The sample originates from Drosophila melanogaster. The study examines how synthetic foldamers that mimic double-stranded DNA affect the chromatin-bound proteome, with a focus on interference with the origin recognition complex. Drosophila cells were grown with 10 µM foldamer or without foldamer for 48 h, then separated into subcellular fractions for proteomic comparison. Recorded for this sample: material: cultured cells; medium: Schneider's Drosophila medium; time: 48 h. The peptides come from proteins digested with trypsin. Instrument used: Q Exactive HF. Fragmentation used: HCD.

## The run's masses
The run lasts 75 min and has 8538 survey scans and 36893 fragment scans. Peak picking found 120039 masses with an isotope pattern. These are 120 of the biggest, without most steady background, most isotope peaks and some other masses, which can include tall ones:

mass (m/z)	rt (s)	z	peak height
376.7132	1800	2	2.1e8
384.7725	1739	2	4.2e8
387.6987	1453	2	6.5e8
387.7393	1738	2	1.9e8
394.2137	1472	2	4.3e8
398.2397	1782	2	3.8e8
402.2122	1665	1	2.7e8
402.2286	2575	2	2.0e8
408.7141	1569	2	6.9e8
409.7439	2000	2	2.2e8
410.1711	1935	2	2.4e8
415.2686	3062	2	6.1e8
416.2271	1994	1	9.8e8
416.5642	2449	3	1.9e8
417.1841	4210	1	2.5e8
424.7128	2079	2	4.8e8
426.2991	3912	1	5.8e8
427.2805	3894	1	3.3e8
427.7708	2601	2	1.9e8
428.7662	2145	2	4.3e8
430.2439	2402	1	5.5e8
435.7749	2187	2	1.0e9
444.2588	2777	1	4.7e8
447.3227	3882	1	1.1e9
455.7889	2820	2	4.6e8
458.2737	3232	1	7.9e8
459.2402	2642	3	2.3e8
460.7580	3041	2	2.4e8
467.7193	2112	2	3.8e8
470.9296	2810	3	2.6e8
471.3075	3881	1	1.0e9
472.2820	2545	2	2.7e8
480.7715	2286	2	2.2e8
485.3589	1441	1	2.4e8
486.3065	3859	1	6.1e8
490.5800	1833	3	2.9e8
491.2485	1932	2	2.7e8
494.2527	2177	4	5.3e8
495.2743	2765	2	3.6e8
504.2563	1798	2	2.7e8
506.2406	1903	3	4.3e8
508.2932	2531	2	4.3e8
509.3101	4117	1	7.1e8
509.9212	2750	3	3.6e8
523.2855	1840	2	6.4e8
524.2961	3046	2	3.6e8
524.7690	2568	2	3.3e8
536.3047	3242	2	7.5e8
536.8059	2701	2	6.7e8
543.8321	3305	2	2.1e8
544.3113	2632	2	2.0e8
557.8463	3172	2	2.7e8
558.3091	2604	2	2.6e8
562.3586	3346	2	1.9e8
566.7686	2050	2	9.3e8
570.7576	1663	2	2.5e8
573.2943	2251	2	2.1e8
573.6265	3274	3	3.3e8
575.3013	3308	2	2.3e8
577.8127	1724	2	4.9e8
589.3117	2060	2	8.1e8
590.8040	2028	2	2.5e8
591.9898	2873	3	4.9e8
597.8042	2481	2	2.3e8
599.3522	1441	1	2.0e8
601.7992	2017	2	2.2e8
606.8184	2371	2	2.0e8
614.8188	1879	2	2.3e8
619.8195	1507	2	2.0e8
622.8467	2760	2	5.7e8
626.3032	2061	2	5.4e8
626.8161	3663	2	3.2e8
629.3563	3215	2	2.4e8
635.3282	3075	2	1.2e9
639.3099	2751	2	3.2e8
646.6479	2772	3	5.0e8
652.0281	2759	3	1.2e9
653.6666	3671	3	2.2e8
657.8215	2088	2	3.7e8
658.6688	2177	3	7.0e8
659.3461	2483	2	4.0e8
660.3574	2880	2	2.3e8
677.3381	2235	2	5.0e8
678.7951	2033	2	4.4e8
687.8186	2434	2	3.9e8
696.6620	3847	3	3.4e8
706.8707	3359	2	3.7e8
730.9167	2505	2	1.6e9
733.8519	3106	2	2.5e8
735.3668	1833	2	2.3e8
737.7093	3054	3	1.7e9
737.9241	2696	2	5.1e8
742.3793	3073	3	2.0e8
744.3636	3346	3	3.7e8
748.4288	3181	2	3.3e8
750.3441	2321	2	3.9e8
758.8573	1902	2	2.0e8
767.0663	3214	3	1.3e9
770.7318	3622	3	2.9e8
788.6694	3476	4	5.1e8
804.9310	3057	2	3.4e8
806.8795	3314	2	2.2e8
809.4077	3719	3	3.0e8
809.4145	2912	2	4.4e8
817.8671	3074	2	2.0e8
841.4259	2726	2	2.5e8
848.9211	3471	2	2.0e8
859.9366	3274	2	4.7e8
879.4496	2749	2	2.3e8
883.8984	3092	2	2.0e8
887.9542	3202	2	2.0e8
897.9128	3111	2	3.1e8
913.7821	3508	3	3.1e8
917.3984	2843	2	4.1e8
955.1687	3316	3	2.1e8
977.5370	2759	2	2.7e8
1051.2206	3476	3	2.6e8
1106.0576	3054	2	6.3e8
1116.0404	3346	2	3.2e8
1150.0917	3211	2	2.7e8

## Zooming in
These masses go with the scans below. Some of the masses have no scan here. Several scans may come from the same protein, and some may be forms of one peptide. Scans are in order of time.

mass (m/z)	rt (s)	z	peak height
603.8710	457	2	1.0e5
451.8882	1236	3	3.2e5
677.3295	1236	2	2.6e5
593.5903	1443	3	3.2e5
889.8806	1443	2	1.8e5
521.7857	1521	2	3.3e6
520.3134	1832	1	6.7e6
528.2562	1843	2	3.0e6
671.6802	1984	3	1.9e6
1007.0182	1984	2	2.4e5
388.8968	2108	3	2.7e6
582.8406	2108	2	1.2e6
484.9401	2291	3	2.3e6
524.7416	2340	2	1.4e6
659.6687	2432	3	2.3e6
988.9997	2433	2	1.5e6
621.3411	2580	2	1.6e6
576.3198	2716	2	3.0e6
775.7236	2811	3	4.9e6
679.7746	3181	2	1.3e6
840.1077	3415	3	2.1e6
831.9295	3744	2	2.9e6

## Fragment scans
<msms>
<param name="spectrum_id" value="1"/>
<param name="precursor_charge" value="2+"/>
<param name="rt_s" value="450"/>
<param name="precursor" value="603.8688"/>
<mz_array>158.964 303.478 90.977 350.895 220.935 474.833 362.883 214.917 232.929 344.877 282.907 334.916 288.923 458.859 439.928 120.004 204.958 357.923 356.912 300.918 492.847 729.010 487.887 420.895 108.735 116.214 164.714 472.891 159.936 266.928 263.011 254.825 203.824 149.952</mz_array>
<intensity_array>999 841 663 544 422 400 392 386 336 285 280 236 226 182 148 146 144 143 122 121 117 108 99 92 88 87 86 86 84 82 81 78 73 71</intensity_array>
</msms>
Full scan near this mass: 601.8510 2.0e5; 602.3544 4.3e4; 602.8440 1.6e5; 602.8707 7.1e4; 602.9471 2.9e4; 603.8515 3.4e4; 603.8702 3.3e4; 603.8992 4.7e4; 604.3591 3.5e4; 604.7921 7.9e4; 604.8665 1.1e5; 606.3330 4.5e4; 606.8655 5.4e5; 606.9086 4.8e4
Ion assignments: none made
Putative peptide: unassigned

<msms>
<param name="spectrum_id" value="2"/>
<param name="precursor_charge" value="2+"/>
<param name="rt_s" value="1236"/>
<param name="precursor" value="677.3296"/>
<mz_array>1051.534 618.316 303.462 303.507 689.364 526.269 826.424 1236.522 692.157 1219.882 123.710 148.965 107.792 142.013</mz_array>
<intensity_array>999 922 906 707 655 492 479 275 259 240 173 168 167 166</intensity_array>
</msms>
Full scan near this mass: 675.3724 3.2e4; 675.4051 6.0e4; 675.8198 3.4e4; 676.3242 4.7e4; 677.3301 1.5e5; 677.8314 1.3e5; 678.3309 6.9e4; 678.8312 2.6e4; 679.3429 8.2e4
Ion assignments: 618.316 y6, 689.364 y7, 826.424 y8, 1051.534 y10, 526.269 y10++
Putative peptide: NSTPQHAPTSSAR
ID confidence: 90%
Other candidates: none

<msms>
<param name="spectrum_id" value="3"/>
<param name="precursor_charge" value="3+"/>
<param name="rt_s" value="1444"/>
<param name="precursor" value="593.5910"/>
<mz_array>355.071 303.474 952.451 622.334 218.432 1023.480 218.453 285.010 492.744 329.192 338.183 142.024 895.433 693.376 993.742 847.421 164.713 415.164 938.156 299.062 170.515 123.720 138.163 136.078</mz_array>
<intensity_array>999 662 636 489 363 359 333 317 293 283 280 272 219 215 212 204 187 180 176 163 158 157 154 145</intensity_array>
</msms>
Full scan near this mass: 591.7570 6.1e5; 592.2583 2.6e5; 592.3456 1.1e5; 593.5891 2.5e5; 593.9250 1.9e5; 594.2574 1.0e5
Ion assignments: 338.183 y2, 622.334 y5, 693.376 y6, 895.433 y8, 952.451 y9, 1023.480 y10, 136.078 immonium Y
Putative peptide: M(+15.99)ENNNHAGSDAGQVYR
ID confidence: 90%
Other candidates: none

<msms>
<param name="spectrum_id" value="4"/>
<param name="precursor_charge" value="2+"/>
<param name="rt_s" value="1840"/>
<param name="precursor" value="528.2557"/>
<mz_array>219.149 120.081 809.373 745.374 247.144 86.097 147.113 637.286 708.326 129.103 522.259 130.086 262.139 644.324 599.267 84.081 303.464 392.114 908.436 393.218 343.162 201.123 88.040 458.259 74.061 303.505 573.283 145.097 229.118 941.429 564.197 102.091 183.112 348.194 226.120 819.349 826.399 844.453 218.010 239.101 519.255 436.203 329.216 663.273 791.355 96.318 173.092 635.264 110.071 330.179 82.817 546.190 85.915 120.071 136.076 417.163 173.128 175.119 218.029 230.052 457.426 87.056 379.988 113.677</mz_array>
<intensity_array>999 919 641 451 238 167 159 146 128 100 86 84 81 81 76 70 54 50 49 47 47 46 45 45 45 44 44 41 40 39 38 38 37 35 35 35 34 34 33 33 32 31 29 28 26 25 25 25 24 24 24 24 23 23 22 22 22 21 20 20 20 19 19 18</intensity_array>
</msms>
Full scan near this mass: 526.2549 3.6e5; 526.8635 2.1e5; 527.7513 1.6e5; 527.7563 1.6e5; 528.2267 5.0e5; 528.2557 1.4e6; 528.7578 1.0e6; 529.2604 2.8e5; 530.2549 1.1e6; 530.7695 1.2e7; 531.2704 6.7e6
Ion assignments: 147.113 y1, 393.218 y3, 522.259 y4, 637.286 y5, 708.326 y6, 809.373 y7, 908.436 y8, 247.144 b2, 348.194 b3, 129.103 y1-H2O, 130.086 y1-NH3, 329.216 y3-CH4SO, 458.259 y4-CH4SO, 644.324 y6-CH4SO, 745.374 y7-CH4SO, 791.355 y7-H2O, 330.179 b3-H2O, 219.149 a2, 519.255 prec-H2O++, 145.097 internal TA-CO, 173.092 internal TA, 173.128 internal VT-CO, 183.112 internal VT-H2O, 201.123 internal VT, 392.114 internal DEM(+15.99), 417.163 internal TADE, 74.061 immonium T, 84.081 immonium K-NH3, 88.040 immonium D, 120.081 immonium F
Putative peptide: FVTADEM(+15.99)VK
ID confidence: 99%
Other candidates: none

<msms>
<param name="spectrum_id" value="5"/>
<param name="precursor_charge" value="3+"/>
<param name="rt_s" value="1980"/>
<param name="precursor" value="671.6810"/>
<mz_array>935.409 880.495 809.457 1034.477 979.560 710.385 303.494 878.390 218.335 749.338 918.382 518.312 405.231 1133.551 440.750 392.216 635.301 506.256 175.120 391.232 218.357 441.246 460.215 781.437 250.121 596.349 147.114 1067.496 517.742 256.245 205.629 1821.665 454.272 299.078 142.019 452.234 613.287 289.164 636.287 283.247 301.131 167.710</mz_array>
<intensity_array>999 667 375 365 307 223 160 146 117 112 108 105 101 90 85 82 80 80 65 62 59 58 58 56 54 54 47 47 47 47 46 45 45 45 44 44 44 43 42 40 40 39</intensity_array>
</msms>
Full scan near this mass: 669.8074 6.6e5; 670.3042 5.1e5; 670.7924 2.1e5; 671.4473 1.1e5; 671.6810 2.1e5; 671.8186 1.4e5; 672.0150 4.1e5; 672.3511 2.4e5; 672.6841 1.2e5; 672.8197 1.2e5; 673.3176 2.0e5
Ion assignments: 147.114 y1, 392.216 y4, 506.256 y5, 635.301 y6, 749.338 y7, 878.390 y8, 935.409 y9, 1034.477 y10, 517.742 y10++, 1133.551 y11, 454.272 b4, 596.349 b6, 710.385 b8, 809.457 b9, 405.231 b9++, 880.495 b10, 440.750 b10++, 979.560 b11, 918.382 y9-NH3
Putative peptide: KPEVAAGGVAVVGENENSGTK
ID confidence: 99%
Other candidates: none

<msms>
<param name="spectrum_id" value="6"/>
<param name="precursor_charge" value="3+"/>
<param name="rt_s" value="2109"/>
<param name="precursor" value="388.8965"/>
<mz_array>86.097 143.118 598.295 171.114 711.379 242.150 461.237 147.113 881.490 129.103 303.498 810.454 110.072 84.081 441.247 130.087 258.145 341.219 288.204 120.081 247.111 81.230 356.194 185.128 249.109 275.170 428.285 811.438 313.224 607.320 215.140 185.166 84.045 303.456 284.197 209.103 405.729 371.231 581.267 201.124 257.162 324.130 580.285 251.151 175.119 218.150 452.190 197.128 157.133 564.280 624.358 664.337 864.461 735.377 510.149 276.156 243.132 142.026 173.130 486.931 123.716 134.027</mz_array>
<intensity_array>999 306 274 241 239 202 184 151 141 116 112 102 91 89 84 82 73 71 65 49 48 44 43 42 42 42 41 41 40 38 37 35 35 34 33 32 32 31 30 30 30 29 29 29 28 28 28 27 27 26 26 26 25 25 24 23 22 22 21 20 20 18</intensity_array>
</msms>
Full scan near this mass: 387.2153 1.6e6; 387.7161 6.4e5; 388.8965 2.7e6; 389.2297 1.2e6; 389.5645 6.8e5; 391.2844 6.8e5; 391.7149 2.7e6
Ion assignments: 147.113 y1, 275.170 y2, 461.237 y4, 598.295 y5, 711.379 y6, 356.194 y6++, 810.454 y7, 405.729 y7++, 881.490 y8, 441.247 y8++, 171.114 b2, 284.197 b3, 129.103 y1-H2O, 130.087 y1-NH3, 257.162 y2-H2O, 258.145 y2-NH3, 580.285 y5-H2O, 581.267 y5-NH3, 864.461 y8-NH3, 143.118 a2, 157.133 internal LA-CO, 185.128 internal LA, 242.150 internal GLA, 251.151 internal IH, 324.130 internal HGE, 341.219 internal GLAV, 452.190 internal HGEQ, 84.045 immonium E-H2O, 84.081 immonium K-NH3, 86.097 immonium L/I, 110.072 immonium H
Putative peptide: LGLAVIHGEQK
ID confidence: 99%
Other candidates: none

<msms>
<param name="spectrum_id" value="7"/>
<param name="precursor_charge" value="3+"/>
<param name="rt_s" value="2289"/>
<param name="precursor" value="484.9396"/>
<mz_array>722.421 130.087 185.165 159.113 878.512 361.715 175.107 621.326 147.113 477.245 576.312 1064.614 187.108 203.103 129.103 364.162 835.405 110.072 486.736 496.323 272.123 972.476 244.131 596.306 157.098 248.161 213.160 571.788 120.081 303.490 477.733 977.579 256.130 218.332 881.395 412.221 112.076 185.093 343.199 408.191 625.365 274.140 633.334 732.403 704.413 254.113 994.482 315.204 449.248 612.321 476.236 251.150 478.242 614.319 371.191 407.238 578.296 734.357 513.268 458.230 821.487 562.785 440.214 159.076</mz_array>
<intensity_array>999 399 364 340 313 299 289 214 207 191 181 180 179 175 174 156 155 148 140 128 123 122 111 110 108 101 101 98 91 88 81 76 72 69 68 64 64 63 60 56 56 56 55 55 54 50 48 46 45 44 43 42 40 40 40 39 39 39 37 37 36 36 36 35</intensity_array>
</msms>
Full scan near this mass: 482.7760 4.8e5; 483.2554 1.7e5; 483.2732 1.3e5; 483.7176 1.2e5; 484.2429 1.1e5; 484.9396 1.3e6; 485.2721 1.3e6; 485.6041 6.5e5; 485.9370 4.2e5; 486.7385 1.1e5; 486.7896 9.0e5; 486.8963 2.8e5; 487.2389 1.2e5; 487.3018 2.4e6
Ion assignments: 147.113 y1, 496.323 y4, 625.365 y5, 722.421 y6, 361.715 y6++, 821.487 y7, 878.512 y8, 977.579 y9, 1064.614 y10, 203.103 b2, 476.236 b5, 129.103 y1-H2O, 130.087 y1-NH3, 704.413 y6-H2O, 185.093 b2-H2O, 272.123 b3-H2O, 371.191 b4-H2O, 458.230 b5-H2O, 614.319 b7-H2O, 175.107 a2, 157.098 internal VG, 159.113 internal SV-CO, 185.165 internal IV-CO, 187.108 internal SV, 213.160 internal IV, 244.131 internal SVG, 251.150 internal HI, 256.130 internal SVS-H2O, 274.140 internal SVS, 343.199 internal VSVG, 364.162 internal PEH, 477.245 internal PEHI, 576.312 internal PEHIV, 110.072 immonium H
Putative peptide: TTSVSVGVPEHIVK
ID confidence: 99%
Other candidates: none

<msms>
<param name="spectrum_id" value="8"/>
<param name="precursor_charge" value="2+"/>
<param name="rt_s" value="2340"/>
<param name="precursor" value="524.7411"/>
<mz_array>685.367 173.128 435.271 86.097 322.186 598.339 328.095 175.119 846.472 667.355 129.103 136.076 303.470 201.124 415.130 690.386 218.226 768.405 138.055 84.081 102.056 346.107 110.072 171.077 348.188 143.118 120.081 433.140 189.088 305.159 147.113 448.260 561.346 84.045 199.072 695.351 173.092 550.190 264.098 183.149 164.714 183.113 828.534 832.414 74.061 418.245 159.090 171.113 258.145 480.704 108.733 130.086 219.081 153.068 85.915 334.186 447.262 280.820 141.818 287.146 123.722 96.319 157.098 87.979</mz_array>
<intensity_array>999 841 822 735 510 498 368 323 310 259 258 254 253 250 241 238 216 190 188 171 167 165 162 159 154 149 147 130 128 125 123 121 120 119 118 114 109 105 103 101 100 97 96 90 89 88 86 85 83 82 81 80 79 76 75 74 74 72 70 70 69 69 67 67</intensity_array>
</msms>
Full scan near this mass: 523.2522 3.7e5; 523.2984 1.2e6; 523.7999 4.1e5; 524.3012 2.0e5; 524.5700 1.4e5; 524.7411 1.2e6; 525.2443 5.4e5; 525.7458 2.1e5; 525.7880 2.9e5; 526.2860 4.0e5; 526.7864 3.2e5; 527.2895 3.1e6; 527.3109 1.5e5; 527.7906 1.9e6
Ion assignments: 175.119 y1, 322.186 y2, 435.271 y3, 598.339 y4, 685.367 y5, 832.414 y6, 305.159 y2-NH3, 418.245 y3-NH3, 667.355 y5-H2O, 334.186 y5-H2O++, 768.405 y6-CH4SO, 199.072 b2-H2O, 346.107 b3-H2O, 433.140 b4-H2O, 102.056 a1, 189.088 a2, 84.045 immonium E-H2O, 86.097 immonium L/I, 120.081 immonium F, 136.076 immonium Y
Putative peptide: ESM(+15.99)SYLFR
ID confidence: 99%
Other candidates: none

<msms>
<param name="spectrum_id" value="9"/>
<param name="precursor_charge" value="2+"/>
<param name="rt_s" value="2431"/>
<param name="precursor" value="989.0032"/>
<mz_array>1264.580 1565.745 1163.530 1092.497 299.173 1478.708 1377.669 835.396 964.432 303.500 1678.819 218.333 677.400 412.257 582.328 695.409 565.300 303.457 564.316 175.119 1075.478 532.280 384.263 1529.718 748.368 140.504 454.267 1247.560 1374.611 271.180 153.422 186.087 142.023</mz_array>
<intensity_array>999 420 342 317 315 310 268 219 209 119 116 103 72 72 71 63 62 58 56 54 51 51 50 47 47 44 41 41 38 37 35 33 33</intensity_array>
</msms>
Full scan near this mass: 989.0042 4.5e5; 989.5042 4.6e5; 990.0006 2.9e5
Ion assignments: 175.119 y1, 532.280 y5, 748.368 y7, 835.396 y8, 964.432 y9, 1092.497 y10, 1163.530 y11, 1264.580 y12, 1377.669 y13, 1478.708 y14, 1565.745 y15, 1678.819 y16, 299.173 b3, 412.257 b4, 1075.478 y10-NH3, 1247.560 y12-NH3, 582.328 b6-H2O, 695.409 b7-H2O, 271.180 a3, 384.263 a4, 186.087 internal GQ
Putative peptide: IGQLSTITAQESSESQAAR
ID confidence: 99%
Other candidates: none

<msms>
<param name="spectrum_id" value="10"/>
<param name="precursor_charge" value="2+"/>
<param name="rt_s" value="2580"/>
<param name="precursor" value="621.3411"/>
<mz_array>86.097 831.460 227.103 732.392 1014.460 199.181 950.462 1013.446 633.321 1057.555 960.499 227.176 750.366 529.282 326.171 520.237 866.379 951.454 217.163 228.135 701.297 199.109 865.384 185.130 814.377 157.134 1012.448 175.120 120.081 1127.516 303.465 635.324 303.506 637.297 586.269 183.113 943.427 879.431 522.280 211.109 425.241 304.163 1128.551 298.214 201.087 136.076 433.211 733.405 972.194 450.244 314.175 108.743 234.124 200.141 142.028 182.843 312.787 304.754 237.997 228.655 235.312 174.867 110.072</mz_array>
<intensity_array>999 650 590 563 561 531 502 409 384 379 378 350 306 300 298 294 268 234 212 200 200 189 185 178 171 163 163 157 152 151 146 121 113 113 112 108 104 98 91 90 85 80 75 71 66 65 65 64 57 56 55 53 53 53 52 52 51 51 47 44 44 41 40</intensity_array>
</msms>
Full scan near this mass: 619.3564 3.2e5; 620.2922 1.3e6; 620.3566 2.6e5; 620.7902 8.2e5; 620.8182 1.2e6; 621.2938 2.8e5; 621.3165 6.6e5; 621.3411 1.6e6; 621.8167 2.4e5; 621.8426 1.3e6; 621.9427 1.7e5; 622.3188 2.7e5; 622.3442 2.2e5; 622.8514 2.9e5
Ion assignments: 175.120 y1, 304.163 y2, 433.211 y3, 520.237 y4, 633.321 y5, 732.392 y6, 831.460 y7, 960.499 y8, 1057.555 y9, 529.282 y9++, 185.130 b2, 157.134 a2, 326.171 internal PEV, 425.241 internal PEVV, 86.097 immonium L/I
Putative peptide: IAPEVVLSEER
ID confidence: 99%
Other candidates: none
Likely also present: LNFDDNAQFR/2 at m/z 620.29, with 228.135 b2, 450.244 y3, 635.324 y5, 865.384 y7, 1012.448 y8

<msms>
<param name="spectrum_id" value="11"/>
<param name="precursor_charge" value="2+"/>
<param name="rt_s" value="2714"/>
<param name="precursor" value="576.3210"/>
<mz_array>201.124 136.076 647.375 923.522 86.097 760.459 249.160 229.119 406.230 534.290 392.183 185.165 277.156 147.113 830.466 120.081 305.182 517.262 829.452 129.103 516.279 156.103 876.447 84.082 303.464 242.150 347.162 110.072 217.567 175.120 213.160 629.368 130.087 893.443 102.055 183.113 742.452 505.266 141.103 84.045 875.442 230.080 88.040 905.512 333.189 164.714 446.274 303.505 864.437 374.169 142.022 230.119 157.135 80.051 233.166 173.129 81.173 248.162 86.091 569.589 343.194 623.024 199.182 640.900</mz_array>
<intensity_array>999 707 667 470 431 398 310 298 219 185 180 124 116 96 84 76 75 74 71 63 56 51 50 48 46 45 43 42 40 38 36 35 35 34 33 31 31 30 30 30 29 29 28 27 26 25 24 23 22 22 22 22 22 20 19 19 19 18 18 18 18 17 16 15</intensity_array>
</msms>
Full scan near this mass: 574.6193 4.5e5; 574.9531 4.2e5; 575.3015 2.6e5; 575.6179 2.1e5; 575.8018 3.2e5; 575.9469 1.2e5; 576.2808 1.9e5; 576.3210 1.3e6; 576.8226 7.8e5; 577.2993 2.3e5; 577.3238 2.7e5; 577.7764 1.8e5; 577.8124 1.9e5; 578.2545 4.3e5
Ion assignments: 147.113 y1, 248.162 y2, 305.182 y3, 406.230 y4, 534.290 y5, 647.375 y6, 760.459 y7, 923.522 y8, 229.119 b2, 392.183 b3, 505.266 b4, 129.103 y1-H2O, 130.087 y1-NH3, 516.279 y5-H2O, 517.262 y5-NH3, 629.368 y6-H2O, 742.452 y7-H2O, 905.512 y8-H2O, 374.169 b3-H2O, 829.452 b7-H2O, 88.040 a1, 201.124 a2, 242.150 internal IQ, 249.160 internal IY-CO, 277.156 internal IY, 84.045 immonium Q-NH3, 84.082 immonium K-NH3, 86.097 immonium L/I, 136.076 immonium Y
Putative peptide: DIYIIQTGTK
ID confidence: 99%
Other candidates: none

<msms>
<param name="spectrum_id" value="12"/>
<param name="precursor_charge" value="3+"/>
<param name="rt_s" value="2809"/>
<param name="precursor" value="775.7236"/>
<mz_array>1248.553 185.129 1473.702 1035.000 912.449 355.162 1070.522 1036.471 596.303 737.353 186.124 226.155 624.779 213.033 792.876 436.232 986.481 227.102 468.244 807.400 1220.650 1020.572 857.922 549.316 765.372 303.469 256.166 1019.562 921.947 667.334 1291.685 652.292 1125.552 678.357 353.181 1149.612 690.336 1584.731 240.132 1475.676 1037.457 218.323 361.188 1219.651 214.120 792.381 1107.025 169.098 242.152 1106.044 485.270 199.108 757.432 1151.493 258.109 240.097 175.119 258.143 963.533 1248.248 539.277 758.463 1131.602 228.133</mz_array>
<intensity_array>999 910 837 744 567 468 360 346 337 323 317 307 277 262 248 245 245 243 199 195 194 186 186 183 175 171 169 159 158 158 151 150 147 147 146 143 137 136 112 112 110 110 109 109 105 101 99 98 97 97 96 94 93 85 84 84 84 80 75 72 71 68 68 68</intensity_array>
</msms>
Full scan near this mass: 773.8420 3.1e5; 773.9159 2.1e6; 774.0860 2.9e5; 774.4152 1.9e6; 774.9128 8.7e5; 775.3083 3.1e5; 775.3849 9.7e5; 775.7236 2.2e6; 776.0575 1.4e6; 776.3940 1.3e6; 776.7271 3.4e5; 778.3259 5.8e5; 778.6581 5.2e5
Ion assignments: none made
Putative peptide: unidentified

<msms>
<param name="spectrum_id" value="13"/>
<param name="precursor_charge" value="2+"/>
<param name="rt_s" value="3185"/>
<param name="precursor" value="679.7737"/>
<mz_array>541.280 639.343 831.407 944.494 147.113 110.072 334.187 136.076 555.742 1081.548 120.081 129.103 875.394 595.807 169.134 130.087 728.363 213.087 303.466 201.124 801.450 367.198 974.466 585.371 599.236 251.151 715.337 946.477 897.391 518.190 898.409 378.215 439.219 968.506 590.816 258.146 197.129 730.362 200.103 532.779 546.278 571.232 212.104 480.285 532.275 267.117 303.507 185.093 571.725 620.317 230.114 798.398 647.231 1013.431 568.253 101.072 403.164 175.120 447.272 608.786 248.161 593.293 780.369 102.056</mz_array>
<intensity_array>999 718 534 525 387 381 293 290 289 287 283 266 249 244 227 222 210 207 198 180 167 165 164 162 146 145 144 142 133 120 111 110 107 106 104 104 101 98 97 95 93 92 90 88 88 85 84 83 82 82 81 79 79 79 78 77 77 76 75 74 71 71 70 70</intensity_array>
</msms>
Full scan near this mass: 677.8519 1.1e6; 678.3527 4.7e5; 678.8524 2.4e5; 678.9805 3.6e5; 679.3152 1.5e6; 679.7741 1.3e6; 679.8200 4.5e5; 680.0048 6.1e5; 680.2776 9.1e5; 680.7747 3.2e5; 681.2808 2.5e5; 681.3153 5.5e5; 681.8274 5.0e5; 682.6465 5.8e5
Ion assignments: none made
Putative peptide: none found

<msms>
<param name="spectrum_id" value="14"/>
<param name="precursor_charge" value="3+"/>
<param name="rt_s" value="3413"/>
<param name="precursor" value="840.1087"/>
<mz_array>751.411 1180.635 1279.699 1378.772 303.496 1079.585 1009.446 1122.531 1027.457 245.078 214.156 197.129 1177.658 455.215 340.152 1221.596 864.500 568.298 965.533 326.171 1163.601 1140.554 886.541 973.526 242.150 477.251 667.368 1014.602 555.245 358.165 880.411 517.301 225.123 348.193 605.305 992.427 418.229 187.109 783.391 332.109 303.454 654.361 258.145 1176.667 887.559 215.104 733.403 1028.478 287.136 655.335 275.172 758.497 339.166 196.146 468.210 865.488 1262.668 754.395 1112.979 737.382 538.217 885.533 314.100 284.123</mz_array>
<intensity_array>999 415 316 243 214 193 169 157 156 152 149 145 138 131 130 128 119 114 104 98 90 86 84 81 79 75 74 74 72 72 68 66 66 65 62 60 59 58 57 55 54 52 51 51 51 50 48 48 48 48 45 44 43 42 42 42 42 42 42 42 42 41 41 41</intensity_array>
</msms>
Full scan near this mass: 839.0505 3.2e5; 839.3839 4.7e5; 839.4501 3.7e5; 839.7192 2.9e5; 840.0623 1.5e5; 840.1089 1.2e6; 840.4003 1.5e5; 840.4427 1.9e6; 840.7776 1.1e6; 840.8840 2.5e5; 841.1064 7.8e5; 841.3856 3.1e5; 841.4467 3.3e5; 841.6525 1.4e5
Ion assignments: 275.172 y2, 517.301 y4, 654.361 y5, 751.411 y6, 864.500 y7, 965.533 y8, 1079.585 y9, 1180.635 y10, 1279.699 y11, 1378.772 y12, 973.526 y17++, 242.150 b2, 783.391 b7, 1027.457 b9, 1140.554 b10, 258.145 y2-NH3, 733.403 y6-H2O, 1163.601 y10-NH3, 1262.668 y11-NH3, 225.123 b2-NH3, 339.166 b3-H2O, 340.152 b3-NH3, 468.210 b4-H2O, 555.245 b5-H2O, 880.411 b8-H2O, 1009.446 b9-H2O, 1122.531 b10-H2O, 1221.596 b11-H2O, 214.156 a2, 245.078 internal DE, 314.100 internal DES-H2O, 326.171 internal PID, 332.109 internal DES, 358.165 internal LDE, 455.215 internal PIDE, 568.298 internal PIDEI, 605.305 internal PHEIQ, 667.368 internal PIDEIV
Putative peptide: QLDESPIDEIVVTNTIPHEIQK
ID confidence: 99%
Other candidates: none

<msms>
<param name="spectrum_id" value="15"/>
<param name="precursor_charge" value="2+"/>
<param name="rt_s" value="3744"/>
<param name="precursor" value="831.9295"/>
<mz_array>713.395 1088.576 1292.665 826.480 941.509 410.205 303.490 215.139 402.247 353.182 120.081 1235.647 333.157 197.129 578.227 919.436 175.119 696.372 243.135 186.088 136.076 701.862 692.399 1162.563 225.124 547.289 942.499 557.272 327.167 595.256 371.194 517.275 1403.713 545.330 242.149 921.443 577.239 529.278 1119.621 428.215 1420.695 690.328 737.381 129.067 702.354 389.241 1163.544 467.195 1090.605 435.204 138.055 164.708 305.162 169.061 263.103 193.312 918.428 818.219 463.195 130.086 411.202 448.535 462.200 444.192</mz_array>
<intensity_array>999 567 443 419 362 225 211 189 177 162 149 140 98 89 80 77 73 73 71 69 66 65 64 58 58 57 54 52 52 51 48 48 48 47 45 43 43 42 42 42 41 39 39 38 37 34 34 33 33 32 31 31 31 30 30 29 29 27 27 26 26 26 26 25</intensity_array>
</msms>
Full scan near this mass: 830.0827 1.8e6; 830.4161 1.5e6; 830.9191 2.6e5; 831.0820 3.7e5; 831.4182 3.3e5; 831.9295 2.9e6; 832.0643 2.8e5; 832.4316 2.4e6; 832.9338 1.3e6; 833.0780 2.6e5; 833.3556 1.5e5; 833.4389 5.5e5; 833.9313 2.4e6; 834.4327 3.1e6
Ion assignments: 175.119 y1, 402.247 y3, 517.275 y4, 713.395 y6, 826.480 y7, 941.509 y8, 1088.576 y9, 1235.647 y10, 1292.665 y11, 243.135 b2, 371.194 b3, 428.215 b4, 696.372 y6-NH3, 701.862 y12-H2O++, 702.354 y12-NH3++, 225.124 b2-H2O, 353.182 b3-H2O, 410.205 b4-H2O, 557.272 b5-H2O, 215.139 a2, 186.088 internal QG, 197.129 internal PV, 242.149 internal IQ, 263.103 internal FD, 333.157 internal QGF, 467.195 internal GFFD, 120.081 immonium F
Putative peptide: EIQGFFDIPVDNLR
ID confidence: 99%
Other candidates: none

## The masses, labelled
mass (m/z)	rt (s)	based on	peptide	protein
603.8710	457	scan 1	unknown	-
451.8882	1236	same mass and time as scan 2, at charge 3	NSTPQHAPTSSAR	GH23275p (Q9VA53)
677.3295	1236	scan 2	NSTPQHAPTSSAR	GH23275p (Q9VA53)
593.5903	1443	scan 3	M(+15.99)ENNNHAGSDAGQVYR	Unr
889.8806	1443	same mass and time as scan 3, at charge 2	M(+15.99)ENNNHAGSDAGQVYR	Unr
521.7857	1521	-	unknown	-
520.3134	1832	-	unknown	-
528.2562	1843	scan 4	FVTADEM(+15.99)VK	CG3760
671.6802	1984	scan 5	KPEVAAGGVAVVGENENSGTK	CG3760
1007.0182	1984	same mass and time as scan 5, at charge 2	KPEVAAGGVAVVGENENSGTK	CG3760
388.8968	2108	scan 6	LGLAVIHGEQK	GH23275p (Q9VA53)
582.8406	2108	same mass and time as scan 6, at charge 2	LGLAVIHGEQK	GH23275p (Q9VA53)
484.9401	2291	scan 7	TTSVSVGVPEHIVK	GH23275p (Q9VA53)
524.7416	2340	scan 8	ESM(+15.99)SYLFR	GH23275p (Q9VA53)
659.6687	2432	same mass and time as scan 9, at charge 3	IGQLSTITAQESSESQAAR	a variant or close relative of CG3760
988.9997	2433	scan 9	IGQLSTITAQESSESQAAR	a variant or close relative of CG3760
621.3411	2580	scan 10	IAPEVVLSEER	Unr
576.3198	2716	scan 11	DIYIIQTGTK	GH23275p (Q9VA53)
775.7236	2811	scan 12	unknown	-
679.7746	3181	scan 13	unknown	-
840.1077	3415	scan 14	QLDESPIDEIVVTNTIPHEIQK	GH23275p (Q9VA53)
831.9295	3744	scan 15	EIQGFFDIPVDNLR	GH23275p (Q9VA53)

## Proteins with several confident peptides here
- Scans 2, 6, 7, 8, 11, 14 and 15: 7 peptides of GH23275p (Dmel\CG2246, Q9VA53). These scans cover residues 77-86, 157-170, 211-221, 258-270, 273-286, 346-367 and 393-400 of its 406 residues.
- Scans 3 and 10: 2 peptides of RNA-binding protein Unr (Unr, B7Z0E2). These scans cover residues 251-261 and 750-765 of its 1039 residues.
- Scans 4, 5 and 9: 3 peptides of Protein CDV3 homolog (CG3760, Q8MMC4) or of its close relatives.